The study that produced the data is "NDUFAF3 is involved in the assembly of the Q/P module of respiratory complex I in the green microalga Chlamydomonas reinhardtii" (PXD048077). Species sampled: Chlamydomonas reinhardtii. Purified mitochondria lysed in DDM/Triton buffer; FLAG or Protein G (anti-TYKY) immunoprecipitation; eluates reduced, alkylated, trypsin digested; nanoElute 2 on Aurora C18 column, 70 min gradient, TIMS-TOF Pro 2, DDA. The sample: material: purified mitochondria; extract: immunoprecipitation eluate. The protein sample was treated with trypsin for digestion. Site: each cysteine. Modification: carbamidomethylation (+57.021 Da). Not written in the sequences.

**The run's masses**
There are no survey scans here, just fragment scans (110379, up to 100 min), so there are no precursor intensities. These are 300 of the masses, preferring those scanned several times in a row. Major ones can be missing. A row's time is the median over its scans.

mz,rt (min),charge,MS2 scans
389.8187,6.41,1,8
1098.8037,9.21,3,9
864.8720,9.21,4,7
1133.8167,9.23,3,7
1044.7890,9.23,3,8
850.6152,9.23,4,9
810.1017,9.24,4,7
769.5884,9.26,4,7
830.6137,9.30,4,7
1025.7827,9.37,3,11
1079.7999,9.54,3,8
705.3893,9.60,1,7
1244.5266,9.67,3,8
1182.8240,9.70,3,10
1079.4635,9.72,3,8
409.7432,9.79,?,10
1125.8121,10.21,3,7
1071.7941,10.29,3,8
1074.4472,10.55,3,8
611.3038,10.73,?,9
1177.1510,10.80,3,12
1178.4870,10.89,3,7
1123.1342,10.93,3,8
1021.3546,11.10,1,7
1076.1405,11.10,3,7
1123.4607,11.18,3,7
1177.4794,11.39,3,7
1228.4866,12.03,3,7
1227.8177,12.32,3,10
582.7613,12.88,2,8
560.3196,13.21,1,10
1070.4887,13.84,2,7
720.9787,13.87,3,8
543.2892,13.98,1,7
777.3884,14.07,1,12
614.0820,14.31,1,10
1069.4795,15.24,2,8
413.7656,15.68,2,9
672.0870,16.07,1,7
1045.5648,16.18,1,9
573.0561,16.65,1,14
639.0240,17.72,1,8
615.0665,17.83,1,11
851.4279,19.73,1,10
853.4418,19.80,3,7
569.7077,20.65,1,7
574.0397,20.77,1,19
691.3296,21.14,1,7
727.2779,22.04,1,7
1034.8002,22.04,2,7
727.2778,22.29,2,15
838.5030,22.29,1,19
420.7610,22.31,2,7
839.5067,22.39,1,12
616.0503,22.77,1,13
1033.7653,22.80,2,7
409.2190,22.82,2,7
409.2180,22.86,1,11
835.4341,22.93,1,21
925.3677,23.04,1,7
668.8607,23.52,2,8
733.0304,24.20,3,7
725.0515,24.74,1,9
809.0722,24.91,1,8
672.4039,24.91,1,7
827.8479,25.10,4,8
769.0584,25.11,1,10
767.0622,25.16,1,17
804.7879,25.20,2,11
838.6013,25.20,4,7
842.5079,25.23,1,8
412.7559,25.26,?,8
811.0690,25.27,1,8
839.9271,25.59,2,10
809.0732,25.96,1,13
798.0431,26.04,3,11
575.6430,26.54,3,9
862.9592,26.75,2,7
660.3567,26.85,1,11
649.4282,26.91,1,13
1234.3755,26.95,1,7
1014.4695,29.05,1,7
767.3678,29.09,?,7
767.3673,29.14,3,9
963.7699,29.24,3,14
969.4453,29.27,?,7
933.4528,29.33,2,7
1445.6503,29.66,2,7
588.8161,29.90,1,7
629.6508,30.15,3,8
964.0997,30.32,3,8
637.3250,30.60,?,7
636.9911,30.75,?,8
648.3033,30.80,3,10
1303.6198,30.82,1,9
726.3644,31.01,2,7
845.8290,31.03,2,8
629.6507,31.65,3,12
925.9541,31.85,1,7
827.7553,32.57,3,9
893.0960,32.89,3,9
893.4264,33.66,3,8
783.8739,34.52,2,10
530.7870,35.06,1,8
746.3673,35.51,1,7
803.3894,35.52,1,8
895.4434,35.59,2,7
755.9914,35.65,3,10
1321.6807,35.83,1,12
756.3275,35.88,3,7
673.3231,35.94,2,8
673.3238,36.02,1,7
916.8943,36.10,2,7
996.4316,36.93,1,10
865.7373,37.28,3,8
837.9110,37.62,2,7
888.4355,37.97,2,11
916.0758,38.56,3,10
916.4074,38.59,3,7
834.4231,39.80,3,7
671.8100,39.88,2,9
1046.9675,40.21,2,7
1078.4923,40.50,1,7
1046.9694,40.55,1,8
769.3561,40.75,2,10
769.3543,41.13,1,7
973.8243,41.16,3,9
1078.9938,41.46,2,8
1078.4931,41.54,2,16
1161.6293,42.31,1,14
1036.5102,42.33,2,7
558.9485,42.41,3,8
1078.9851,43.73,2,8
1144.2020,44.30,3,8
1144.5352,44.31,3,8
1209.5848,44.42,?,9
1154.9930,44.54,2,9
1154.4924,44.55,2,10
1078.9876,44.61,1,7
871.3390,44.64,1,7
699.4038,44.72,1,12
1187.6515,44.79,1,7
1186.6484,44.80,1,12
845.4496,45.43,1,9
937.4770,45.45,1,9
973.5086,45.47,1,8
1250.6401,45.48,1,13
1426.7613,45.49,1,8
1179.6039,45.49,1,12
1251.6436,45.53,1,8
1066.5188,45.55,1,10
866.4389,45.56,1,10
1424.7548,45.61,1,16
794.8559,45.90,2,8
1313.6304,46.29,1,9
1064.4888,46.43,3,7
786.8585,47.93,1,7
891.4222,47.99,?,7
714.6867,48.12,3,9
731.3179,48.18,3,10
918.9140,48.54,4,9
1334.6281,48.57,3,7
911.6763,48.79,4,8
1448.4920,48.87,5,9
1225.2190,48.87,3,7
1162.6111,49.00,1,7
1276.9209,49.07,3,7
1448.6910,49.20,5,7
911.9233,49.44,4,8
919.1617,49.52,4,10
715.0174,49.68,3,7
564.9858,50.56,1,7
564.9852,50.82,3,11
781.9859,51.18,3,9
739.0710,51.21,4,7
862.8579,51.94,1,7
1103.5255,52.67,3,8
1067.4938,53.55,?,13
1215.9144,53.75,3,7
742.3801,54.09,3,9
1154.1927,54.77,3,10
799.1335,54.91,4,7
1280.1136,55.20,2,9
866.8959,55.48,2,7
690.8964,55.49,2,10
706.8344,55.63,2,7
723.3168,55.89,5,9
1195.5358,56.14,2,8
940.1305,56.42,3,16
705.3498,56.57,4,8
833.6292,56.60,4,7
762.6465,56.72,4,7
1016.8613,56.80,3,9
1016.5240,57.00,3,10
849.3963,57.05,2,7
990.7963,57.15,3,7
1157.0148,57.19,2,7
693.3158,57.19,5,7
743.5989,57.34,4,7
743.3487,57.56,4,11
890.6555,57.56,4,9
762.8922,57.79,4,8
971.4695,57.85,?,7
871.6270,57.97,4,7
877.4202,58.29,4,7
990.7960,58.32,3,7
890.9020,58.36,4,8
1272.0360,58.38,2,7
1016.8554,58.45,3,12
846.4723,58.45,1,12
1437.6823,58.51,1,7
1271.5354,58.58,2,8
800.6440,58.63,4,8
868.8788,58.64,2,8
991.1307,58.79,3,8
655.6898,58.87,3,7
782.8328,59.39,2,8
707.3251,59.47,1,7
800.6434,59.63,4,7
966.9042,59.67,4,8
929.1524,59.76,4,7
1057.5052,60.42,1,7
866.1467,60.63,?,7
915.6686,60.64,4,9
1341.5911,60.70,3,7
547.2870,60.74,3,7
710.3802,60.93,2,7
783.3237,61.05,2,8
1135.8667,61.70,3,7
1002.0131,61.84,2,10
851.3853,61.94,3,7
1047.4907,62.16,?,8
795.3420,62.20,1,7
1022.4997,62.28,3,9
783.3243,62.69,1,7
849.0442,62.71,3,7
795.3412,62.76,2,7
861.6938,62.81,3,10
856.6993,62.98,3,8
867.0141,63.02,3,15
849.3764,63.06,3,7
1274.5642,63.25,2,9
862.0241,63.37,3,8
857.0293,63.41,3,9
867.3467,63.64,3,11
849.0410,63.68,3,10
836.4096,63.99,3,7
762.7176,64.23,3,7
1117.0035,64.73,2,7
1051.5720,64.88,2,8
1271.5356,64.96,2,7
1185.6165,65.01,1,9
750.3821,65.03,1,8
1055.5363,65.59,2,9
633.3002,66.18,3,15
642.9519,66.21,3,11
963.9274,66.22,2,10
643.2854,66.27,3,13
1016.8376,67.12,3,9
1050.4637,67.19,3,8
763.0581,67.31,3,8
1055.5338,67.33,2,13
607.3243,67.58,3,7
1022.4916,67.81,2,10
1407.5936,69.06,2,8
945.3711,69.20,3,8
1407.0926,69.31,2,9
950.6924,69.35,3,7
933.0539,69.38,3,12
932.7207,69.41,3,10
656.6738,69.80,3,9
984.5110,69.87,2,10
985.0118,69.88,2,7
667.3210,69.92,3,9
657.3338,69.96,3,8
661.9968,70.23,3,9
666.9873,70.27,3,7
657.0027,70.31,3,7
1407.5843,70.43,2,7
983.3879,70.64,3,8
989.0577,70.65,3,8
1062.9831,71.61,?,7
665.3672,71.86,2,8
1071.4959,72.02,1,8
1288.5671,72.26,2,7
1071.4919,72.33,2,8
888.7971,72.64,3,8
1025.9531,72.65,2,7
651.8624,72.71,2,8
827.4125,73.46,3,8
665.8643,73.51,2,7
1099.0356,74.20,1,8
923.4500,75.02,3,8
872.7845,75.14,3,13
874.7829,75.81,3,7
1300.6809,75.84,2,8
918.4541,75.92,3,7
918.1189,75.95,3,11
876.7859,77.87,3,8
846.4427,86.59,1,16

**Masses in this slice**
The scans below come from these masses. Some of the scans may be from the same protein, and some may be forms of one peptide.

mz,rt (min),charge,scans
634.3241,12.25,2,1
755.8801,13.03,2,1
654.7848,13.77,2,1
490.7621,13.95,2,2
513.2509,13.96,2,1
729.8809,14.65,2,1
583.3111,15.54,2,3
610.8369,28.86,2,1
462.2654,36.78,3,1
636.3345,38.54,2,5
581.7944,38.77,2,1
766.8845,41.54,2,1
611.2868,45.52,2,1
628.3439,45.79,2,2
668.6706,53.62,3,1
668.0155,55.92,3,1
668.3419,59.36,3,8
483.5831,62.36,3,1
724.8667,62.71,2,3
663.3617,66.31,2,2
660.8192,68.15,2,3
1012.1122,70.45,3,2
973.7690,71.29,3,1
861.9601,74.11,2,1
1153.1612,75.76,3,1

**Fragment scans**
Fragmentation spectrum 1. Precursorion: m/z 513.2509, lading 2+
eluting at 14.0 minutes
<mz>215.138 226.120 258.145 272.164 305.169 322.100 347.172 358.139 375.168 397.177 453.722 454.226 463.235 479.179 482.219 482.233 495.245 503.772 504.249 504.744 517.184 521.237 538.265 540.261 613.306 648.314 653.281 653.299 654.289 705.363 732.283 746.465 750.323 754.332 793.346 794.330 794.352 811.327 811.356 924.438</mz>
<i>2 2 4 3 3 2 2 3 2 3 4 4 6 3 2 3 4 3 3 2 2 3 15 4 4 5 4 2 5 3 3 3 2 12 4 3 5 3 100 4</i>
Proposed sequence: TLGTDYAER (near certain)
Ions assigned: 538.265 -> y4 | 653.281 -> y5 | 754.332 -> y6 | 811.356 -> y7 | 924.438 -> y8 | 215.138 -> b2 | 521.237 -> y4-NH3 | 793.346 -> y7-H2O | 794.330 -> y7-NH3 | 397.177 -> y7-H2O^2+ | 453.722 -> y8-H2O^2+ | 454.226 -> y8-H2O^2+ 13C

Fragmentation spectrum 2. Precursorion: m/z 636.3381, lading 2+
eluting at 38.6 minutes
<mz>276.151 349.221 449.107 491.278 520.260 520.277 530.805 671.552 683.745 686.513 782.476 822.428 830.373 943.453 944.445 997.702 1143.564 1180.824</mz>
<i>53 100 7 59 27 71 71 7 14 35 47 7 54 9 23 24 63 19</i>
Proposed sequence: KVTIM[Oxidation]YPFEK (near certain)
Ions assigned: 276.151 -> y2 | 520.277 -> y4 | 830.373 -> y6 | 943.453 -> y7 | 1143.564 -> y9

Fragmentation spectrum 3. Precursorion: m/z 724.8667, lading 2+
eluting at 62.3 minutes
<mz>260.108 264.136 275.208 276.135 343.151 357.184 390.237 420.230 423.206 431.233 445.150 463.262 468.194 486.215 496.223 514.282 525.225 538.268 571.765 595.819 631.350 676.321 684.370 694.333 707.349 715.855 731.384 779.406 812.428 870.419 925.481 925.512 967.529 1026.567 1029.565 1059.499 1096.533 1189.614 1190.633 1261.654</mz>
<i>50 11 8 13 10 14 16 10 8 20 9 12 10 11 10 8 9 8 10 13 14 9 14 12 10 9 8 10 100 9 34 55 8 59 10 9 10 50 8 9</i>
Proposed sequence: GMAYTLGAFFDKK (near certain)
Ions assigned: 275.208 -> y2 | 390.237 -> y3 | 684.370 -> y5 | 812.428 -> y7 | 925.512 -> y8 | 463.262 -> y8^2+ | 1026.567 -> y9 | 1189.614 -> y10 | 260.108 -> b3 | 694.333 -> b7 | 1059.499 -> b10 | 676.321 -> b7-H2O | 715.855 -> parent-H2O^2+ | 276.135 -> internal GAF | 423.206 -> internal GAFF | 538.268 -> internal FFDK

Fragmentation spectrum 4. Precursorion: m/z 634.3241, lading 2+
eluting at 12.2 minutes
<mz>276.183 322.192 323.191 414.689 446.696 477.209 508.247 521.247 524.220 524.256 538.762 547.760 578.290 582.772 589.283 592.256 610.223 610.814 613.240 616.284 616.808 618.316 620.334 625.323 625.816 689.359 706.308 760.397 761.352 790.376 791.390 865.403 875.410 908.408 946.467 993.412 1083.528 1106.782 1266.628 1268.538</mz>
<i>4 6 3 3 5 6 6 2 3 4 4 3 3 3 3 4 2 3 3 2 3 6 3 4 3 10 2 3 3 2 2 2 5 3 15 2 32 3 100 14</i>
Proposed sequence: LAHADAADTLNR (near certain)
Ions assigned: 618.316 -> y5 | 689.359 -> y6 | 760.397 -> y7 | 875.410 -> y8 | 946.467 -> y9 | 1083.528 -> y10 | 322.192 -> b3 | 508.247 -> b5 | 538.762 -> b11-NH3^2+ | 625.323 -> parent-H2O^2+ | 625.816 -> parent-NH3^2+

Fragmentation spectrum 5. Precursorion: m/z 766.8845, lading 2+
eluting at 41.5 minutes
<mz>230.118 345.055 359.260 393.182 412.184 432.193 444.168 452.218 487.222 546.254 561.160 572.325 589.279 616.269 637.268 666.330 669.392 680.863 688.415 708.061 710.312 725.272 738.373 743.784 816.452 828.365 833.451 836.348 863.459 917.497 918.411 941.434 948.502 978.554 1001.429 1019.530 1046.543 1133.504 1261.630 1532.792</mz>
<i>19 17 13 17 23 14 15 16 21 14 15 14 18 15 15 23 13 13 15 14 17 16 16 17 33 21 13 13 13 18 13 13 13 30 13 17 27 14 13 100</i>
Proposed sequence: GDKWETEIATNLR (likely)
Ions assigned: 816.452 -> y7 | 917.497 -> y8 | 1046.543 -> y9 | 680.863 -> y11^2+ | 738.373 -> y12^2+ | 487.222 -> b4 | 616.269 -> b5 | 669.392 -> y6-H2O | 941.434 -> b8-H2O

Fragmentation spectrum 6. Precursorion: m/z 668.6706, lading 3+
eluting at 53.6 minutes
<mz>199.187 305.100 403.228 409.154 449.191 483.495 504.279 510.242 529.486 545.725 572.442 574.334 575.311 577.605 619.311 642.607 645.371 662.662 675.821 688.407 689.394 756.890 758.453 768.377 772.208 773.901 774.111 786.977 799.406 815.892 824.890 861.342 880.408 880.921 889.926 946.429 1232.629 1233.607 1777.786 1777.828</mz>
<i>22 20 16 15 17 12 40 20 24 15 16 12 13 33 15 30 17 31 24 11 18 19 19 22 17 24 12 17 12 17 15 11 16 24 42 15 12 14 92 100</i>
Proposed sequence: LLEN[Deamidated]GDKWETEIATN[Deamidated]LR (likely)
Ions assigned: 403.228 -> y3 | 504.279 -> y4 | 575.311 -> y5 | 688.407 -> y6 | 1233.607 -> y10 | 824.890 -> y14^2+ | 1777.828 -> y15 | 815.892 -> y14-H2O^2+ | 880.408 -> y15-H2O^2+ | 662.662 -> parent-H2O^3+

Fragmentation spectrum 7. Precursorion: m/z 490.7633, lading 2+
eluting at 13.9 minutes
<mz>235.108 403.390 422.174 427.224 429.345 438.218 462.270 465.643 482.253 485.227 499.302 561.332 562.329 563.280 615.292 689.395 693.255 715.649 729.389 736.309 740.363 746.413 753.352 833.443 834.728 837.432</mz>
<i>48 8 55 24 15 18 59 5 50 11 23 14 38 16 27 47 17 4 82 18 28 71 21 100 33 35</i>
Proposed sequence: FSGQVSTVR (near certain)
Ions assigned: 462.270 -> y4 | 561.332 -> y5 | 689.395 -> y6 | 746.413 -> y7 | 833.443 -> y8 | 235.108 -> b2 | 729.389 -> y7-NH3 | 482.253 -> parent-NH3^2+

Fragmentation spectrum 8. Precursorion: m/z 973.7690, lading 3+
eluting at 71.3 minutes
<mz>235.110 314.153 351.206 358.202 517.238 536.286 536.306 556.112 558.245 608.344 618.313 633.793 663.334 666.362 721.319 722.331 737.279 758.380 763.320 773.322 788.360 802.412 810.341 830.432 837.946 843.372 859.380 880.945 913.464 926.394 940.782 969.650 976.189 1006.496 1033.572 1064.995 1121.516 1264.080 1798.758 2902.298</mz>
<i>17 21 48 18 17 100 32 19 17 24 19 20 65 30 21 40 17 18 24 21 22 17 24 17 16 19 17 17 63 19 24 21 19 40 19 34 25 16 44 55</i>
Proposed sequence: EGLGSESMYSGPVFDELDDNLQGQFGK (toss-up)
Ions assigned: 351.206 -> y3 | 536.286 -> y5 | 1006.496 -> y9 | 1121.516 -> y10 | 1064.995 -> y19^2+ | 1798.758 -> b17 | 773.322 -> b8-H2O

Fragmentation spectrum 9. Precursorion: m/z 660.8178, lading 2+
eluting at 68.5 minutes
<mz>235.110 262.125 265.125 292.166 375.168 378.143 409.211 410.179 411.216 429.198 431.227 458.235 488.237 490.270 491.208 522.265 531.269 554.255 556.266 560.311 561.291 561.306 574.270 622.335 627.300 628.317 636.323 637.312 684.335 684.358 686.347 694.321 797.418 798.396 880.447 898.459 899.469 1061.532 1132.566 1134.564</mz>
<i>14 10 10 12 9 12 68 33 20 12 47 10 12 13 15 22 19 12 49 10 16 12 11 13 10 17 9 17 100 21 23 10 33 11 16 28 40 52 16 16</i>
Relative to scan 3, the neutral mass is about 128.10 Da lighter. Shared peaks include scan 3's b7. Shifted by that mass: scan 3's y7 to 684.335 (y6 here), y8 to 797.418 (y7 here), y9 to 898.459 (y8 here), y10 to 1061.532 (y9 here).
Proposed sequence: GMAYTLGAFFDK (near certain)
Ions assigned: 409.211 -> y3 | 684.335 -> y6 | 797.418 -> y7 | 898.459 -> y8 | 1061.532 -> y9 | 531.269 -> y9^2+ | 1132.566 -> y10 | 694.321 -> b7 | 880.447 -> y8-H2O | 522.265 -> y9-H2O^2+

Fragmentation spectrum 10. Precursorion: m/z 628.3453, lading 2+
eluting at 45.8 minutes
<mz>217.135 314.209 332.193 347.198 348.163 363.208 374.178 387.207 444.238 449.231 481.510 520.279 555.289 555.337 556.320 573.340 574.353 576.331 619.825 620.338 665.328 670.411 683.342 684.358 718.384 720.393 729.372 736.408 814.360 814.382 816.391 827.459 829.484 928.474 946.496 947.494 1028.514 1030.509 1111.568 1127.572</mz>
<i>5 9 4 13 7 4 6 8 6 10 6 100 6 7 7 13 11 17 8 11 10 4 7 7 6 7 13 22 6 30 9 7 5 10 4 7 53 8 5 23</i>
Proposed sequence: KVTIMYPFEK (near certain)
Ions assigned: 520.279 -> y4 | 683.342 -> y5 | 814.382 -> y6 | 1028.514 -> y8 | 573.340 -> b5 | 736.408 -> b6 | 555.289 -> b9^2+ | 665.328 -> y5-H2O | 555.337 -> b5-H2O | 556.320 -> b5-NH3 | 619.825 -> parent-NH3^2+ | 314.209 -> internal VTI

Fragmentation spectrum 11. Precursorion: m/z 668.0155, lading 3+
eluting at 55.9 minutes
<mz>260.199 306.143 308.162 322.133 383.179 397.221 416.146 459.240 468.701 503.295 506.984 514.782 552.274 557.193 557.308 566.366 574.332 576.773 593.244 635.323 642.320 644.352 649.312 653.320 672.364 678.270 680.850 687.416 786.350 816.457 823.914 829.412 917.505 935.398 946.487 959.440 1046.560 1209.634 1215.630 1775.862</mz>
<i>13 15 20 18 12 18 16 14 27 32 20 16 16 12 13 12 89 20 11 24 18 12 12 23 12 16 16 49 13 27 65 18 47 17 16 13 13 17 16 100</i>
Proposed sequence: LLENGDKWETEIATNLR (near certain)
Ions assigned: 503.295 -> y4 | 574.332 -> y5 | 687.416 -> y6 | 816.457 -> y7 | 917.505 -> y8 | 1046.560 -> y9 | 823.914 -> y14^2+ | 1775.862 -> y15 | 557.308 -> y5-NH3 | 649.312 -> b11-H2O^2+

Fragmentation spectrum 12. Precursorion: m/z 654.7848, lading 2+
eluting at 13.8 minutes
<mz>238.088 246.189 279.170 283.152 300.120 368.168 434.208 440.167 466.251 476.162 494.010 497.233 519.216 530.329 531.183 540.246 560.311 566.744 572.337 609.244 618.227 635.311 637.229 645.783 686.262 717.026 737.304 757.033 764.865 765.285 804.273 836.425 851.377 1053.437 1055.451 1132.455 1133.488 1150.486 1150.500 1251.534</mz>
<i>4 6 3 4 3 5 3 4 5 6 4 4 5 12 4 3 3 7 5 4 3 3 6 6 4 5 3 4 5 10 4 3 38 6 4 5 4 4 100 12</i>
Proposed sequence: GTPDSPQCGFSR (very likely)
Ions assigned: 851.377 -> y7 | 1053.437 -> y9 | 1150.500 -> y10 | 1251.534 -> y11 | 609.244 -> y5-NH3 | 737.304 -> y6-NH3 | 1133.488 -> y10-NH3 | 566.744 -> y10-H2O^2+ | 645.783 -> parent-H2O^2+ | 300.120 -> internal PDS

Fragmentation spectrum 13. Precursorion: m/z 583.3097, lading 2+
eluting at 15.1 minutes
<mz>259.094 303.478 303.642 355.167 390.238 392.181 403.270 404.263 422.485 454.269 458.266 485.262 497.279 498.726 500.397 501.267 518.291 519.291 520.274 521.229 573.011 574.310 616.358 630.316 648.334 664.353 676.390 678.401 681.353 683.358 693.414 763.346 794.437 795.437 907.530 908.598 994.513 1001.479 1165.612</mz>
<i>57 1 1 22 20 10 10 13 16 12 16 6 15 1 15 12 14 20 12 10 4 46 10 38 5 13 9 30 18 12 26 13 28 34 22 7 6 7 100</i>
Proposed sequence: EELLYDKQK (near certain)
Ions assigned: 403.270 -> y3 | 518.291 -> y4 | 681.353 -> y5 | 794.437 -> y6 | 907.530 -> y7 | 454.269 -> y7^2+ | 259.094 -> b2 | 485.262 -> b4 | 648.334 -> b5 | 763.346 -> b6 | 501.267 -> y4-NH3 | 630.316 -> b5-H2O | 1001.479 -> b8-H2O | 574.310 -> parent-H2O^2+ | 1165.612 -> parent | 390.238 -> internal LLY | 392.181 -> internal LYD

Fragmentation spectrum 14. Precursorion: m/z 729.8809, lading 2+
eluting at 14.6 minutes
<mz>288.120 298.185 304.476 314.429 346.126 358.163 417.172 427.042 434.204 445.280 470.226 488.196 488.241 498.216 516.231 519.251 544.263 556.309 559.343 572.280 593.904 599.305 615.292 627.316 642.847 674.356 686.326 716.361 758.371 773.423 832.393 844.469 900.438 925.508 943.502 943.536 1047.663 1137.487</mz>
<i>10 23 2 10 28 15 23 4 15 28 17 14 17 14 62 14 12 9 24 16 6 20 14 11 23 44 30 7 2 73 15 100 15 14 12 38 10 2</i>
Proposed sequence: ASEEVVAVDNAARK (near certain)
Ions assigned: 445.280 -> y4 | 674.356 -> y6 | 773.423 -> y7 | 844.469 -> y8 | 943.536 -> y9 | 288.120 -> b3 | 516.231 -> b5 | 615.292 -> b6 | 686.326 -> b7 | 900.438 -> b9 | 925.508 -> y9-H2O | 498.216 -> b5-H2O | 346.126 -> internal SEE | 358.163 -> internal EEV

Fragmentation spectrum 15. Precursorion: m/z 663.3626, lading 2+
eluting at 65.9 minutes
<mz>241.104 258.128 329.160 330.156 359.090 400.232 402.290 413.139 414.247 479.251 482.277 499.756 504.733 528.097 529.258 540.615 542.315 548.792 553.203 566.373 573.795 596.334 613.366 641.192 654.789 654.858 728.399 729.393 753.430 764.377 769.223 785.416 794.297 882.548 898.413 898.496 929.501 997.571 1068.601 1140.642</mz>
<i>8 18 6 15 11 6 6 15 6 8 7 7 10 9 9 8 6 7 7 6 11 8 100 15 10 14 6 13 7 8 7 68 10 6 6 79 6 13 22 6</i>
Proposed sequence: WAAVLGDPDLLR (near certain)
Ions assigned: 613.366 -> y5 | 728.399 -> y6 | 785.416 -> y7 | 898.496 -> y8 | 997.571 -> y9 | 1068.601 -> y10 | 258.128 -> b2 | 329.160 -> b3 | 596.334 -> y5-NH3 | 654.858 -> parent-NH3^2+

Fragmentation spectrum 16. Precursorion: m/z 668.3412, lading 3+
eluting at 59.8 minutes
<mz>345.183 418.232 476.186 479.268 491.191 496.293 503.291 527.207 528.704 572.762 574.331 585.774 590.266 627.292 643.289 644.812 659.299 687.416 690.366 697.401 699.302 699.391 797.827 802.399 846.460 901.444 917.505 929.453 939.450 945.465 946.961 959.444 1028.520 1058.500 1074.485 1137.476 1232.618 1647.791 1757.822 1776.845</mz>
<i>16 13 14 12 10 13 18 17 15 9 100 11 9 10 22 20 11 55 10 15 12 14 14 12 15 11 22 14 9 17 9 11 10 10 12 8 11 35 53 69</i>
Relative to scan 11, this peptide measures about 0.98 Da heavier. Recurring here: scan 11's y4, y5, y6 and y8. Shifted by that mass: scan 11's y15 to 1776.845.
Proposed sequence: LLEN[Deamidated]GDKWETEIATNLR (very likely)
Ions assigned: 503.291 -> y4 | 574.331 -> y5 | 687.416 -> y6 | 917.505 -> y8 | 1232.618 -> y10 | 1647.791 -> y14 | 1776.845 -> y15 | 945.465 -> y16^2+ | 643.289 -> b6 | 1028.520 -> y9-H2O | 939.450 -> b8-H2O | 585.774 -> b10-NH3^2+

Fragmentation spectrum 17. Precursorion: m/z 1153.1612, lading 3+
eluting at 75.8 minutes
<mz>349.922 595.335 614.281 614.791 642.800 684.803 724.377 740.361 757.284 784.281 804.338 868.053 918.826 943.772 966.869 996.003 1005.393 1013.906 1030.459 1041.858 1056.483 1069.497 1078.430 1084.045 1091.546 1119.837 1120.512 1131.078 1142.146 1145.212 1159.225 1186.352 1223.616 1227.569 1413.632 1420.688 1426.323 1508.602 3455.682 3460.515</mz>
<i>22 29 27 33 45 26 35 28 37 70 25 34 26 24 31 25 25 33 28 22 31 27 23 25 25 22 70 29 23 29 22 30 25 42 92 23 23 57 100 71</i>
Proposed sequence: CIYCGFCQEACPVDAIVEGPNFEFSTETR as its M+1 isotope (toss-up)
Ions assigned: 740.361 -> y6 | 1227.569 -> y10 | 642.800 -> y11^2+ | 1413.632 -> y12

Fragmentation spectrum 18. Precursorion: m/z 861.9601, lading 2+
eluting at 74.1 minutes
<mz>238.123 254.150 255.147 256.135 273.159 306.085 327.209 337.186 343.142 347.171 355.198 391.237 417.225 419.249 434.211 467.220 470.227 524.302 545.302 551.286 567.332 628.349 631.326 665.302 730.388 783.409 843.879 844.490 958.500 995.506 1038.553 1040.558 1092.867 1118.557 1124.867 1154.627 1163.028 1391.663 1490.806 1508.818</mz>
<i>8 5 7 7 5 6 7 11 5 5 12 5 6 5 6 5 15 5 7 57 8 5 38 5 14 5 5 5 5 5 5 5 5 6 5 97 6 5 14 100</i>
Proposed sequence: DVPGTVPVDLVPDLMR (very likely)
Ions assigned: 419.249 -> y3 | 631.326 -> y5 | 730.388 -> y6 | 958.500 -> y8 | 1154.627 -> y10 | 1508.818 -> y14 | 470.227 -> b5 | 1040.558 -> y9-NH3 | 1490.806 -> y14-H2O | 551.286 -> b6-H2O | 254.150 -> internal VPG | 355.198 -> internal VPGT

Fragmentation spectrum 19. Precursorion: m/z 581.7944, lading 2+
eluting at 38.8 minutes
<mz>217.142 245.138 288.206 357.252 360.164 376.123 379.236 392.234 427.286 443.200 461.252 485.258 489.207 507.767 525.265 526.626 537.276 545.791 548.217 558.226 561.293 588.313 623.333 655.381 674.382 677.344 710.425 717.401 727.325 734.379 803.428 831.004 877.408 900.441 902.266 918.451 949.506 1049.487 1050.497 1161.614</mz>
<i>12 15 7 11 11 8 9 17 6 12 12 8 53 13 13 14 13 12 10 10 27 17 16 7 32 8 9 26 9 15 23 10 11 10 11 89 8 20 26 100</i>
Proposed sequence: IMDELSEGLR (near certain)
Ions assigned: 288.206 -> y2 | 561.293 -> y5 | 674.382 -> y6 | 803.428 -> y7 | 918.451 -> y8 | 1049.487 -> y9 | 360.164 -> b3 | 489.207 -> b4 | 900.441 -> y8-H2O | 1050.497 -> y9 13C

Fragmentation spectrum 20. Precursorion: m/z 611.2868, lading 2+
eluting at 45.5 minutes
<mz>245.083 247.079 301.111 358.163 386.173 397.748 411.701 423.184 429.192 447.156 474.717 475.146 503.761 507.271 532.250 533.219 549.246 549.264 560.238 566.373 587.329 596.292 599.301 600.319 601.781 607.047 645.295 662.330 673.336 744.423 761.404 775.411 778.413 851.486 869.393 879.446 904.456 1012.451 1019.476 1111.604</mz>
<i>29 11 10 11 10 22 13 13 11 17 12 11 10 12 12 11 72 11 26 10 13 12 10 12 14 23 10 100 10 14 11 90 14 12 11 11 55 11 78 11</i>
Proposed sequence: AMDELLQMDR (near certain)
Ions assigned: 549.246 -> y4 | 662.330 -> y5 | 775.411 -> y6 | 904.456 -> y7 | 1019.476 -> y8 | 447.156 -> b4 | 560.238 -> b5 | 645.295 -> y5-NH3 | 358.163 -> internal DEL

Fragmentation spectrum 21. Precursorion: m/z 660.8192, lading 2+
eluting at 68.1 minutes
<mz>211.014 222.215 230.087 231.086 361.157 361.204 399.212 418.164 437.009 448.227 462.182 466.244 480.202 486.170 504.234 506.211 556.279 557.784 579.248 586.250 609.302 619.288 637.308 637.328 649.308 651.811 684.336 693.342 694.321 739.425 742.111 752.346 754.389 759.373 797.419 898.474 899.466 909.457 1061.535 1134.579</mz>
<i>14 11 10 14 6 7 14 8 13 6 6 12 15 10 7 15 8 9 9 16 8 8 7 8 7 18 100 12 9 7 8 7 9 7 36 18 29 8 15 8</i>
Same precursor as scan 9 and at about the same time. Recurring here: that scan's b7, y6, y7, y8 and y9.
Proposed sequence: GMAYTLGAFFDK (near certain)
Ions assigned: 556.279 -> y4 | 684.336 -> y6 | 797.419 -> y7 | 399.212 -> y7^2+ | 898.474 -> y8 | 1061.535 -> y9 | 637.308 -> b6 | 694.321 -> b7 | 609.302 -> y5-H2O | 557.784 -> y10-H2O^2+ | 506.211 -> b5-H2O | 619.288 -> b6-H2O | 651.811 -> parent-H2O^2+

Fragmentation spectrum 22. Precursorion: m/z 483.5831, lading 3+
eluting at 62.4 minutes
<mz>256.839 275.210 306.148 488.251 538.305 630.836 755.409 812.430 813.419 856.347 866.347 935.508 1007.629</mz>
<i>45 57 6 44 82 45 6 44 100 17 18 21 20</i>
Proposed sequence: GMAYTLGAFFDKK (very likely)
Ions assigned: 275.210 -> y2 | 755.409 -> y6 | 812.430 -> y7 | 630.836 -> y11^2+

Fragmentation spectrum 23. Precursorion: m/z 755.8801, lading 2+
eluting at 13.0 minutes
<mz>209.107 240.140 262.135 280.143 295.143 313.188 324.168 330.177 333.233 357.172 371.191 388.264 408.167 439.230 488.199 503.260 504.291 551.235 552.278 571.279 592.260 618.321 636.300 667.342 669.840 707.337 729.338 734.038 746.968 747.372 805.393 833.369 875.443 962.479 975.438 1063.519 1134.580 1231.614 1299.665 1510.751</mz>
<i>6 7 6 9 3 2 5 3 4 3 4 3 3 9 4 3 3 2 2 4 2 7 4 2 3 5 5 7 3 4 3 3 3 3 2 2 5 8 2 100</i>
Proposed sequence: HAAPATSASVDDQIK (near certain)
Ions assigned: 618.321 -> y5 | 875.443 -> y8 | 962.479 -> y9 | 1063.519 -> y10 | 1134.580 -> y11 | 1231.614 -> y12 | 209.107 -> b2 | 280.143 -> b3 | 636.300 -> b7 | 707.337 -> b8 | 262.135 -> b3-H2O | 747.372 -> parent-NH3^2+ | 1510.751 -> parent

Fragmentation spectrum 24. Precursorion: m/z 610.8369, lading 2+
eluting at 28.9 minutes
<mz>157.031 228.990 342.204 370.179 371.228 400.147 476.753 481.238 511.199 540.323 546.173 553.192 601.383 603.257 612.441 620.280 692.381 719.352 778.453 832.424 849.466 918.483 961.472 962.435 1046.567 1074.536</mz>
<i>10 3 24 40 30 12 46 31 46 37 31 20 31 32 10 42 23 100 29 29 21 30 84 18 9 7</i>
Proposed sequence: RYNADVIELK (very likely)
Ions assigned: 601.383 -> y5 | 620.280 -> b5 | 719.352 -> b6 | 832.424 -> b7 | 961.472 -> b8 | 481.238 -> b8^2+ | 371.228 -> y3-H2O | 1046.567 -> y9-H2O | 603.257 -> b5-NH3 | 342.204 -> internal VIE

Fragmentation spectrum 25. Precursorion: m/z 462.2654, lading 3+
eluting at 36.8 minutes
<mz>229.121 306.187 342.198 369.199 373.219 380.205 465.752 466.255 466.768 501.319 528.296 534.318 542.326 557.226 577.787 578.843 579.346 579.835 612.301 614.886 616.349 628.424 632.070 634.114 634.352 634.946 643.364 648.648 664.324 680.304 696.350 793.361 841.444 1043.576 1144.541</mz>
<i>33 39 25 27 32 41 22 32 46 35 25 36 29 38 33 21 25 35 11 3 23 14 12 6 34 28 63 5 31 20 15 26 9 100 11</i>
Proposed sequence: VELLADKN[Deamidated]GGLVR (near certain)
Ions assigned: 501.319 -> y5 | 616.349 -> y6 | 465.752 -> y9^2+ | 1043.576 -> y10 | 578.843 -> y11^2+ | 643.364 -> y12^2+ | 229.121 -> b2 | 342.198 -> b3 | 841.444 -> y8-H2O | 634.352 -> y12-H2O^2+ | 579.346 -> y11^2+ 13C

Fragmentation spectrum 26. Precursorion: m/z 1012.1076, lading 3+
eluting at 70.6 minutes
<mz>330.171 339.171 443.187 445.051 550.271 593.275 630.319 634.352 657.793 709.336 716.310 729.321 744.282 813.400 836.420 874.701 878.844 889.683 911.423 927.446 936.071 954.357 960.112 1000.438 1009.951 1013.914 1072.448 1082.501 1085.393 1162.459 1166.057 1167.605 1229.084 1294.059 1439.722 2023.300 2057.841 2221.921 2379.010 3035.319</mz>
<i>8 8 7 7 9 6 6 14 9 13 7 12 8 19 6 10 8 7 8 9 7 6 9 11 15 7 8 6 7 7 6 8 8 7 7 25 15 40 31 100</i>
Proposed sequence: unidentified

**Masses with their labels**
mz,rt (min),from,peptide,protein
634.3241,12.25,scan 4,LAHADAADTLNR,Cilia- and flagella-associated protein 251 (A0A2K3DY12)
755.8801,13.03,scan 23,HAAPATSASVDDQIK,Glutaredoxin domain-containing protein (A0A2K3DJC9)
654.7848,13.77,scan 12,GTPDSPQCGFSR,Glutaredoxin domain-containing protein (A0A2K3DJC9)
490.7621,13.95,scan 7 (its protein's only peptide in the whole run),FSGQVSTVR,4-hydroxy-4-methyl-2-oxoglutarate aldolase (A0A2K3D0A3) (rests on one peptide)
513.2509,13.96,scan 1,TLGTDYAER,Prohibitin (A8I8V6)
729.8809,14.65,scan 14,ASEEVVAVDNAARK,alanine--glyoxylate transaminase (A8JFJ2)
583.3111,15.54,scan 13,EELLYDKQK,NADH:ubiquinone oxidoreductase subunit 8 (Q6V9B1)
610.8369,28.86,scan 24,RYNADVIELK,alanine--glyoxylate transaminase (A8JFJ2)
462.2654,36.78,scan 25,VELLADKN[Deamidated]GGLVR,glutaredoxin-dependent peroxiredoxin (A8I7V2)
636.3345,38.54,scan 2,KVTIM[Oxidation]YPFEK,NADH:ubiquinone oxidoreductase subunit 8 (Q6V9B1)
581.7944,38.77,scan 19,IMDELSEGLR,alanine--glyoxylate transaminase (A8JFJ2)
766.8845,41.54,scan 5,GDKWETEIATNLR (uncertain),"NADH:ubiquinone oxidoreductase subunit 8 (Q6V9B1), if the peptide is right"
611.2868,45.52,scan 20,AMDELLQMDR,Uncharacterized protein (A8J2Z3)
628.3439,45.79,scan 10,KVTIMYPFEK,NADH:ubiquinone oxidoreductase subunit 8 (Q6V9B1)
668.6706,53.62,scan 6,LLEN[Deamidated]GDKWETEIATN[Deamidated]LR (uncertain),"NADH:ubiquinone oxidoreductase subunit 8 (Q6V9B1), if the peptide is right"
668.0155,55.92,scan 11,LLENGDKWETEIATNLR,NADH:ubiquinone oxidoreductase subunit 8 (Q6V9B1)
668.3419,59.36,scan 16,LLEN[Deamidated]GDKWETEIATNLR,NADH:ubiquinone oxidoreductase subunit 8 (Q6V9B1)
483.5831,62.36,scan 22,GMAYTLGAFFDKK,NADH:ubiquinone oxidoreductase subunit 8 (Q6V9B1)
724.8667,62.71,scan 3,GMAYTLGAFFDKK,NADH:ubiquinone oxidoreductase subunit 8 (Q6V9B1)
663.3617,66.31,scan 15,WAAVLGDPDLLR,Cilia- and flagella-associated protein 251 (A0A2K3DY12)
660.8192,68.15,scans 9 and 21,GMAYTLGAFFDK,NADH:ubiquinone oxidoreductase subunit 8 (Q6V9B1)
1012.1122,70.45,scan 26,not assigned,-
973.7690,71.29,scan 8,EGLGSESMYSGPVFDELDDNLQGQFGK (uncertain),"Mitochondrial glycoprotein (A0A2K3DAY3), if the peptide is right"
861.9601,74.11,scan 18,DVPGTVPVDLVPDLMR,Cilia- and flagella-associated protein 251 (A0A2K3DY12)
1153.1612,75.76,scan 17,CIYCGFCQEACPVDAIVEGPNFEFSTETR as its M+1 isotope (uncertain),"NADH:ubiquinone oxidoreductase subunit 8 (Q6V9B1), if the peptide is right"

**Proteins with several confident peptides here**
- Scans 2, 3, 9, 10, 11, 13, 16, 21 and 22: 5 peptides of NADH:ubiquinone oxidoreductase subunit 8 (CHLRE_12g496750v5, Q6V9B1). These scans cover residues 88-109 and 200-225 of its 231 residues. Scans 5, 6 and 17 may belong here too.
- Scans 4, 15 and 18: 3 peptides of Cilia- and flagella-associated protein 251 (CHLRE_03g185650v5, A0A2K3DY12). These scans cover residues 329-340, 720-731 and 754-769 of its 906 residues.
- Scans 12 and 23: 2 peptides of Glutaredoxin domain-containing protein (CHLRE_07g325600v5, A0A2K3DJC9). These scans cover residues 43-57 and 71-82 of its 161 residues.
- Scans 14, 19 and 24: 3 peptides of alanine--glyoxylate transaminase (CHLRE_06g294650v5, A8JFJ2). These scans cover residues 32-45, 89-98 and 151-160 of its 422 residues.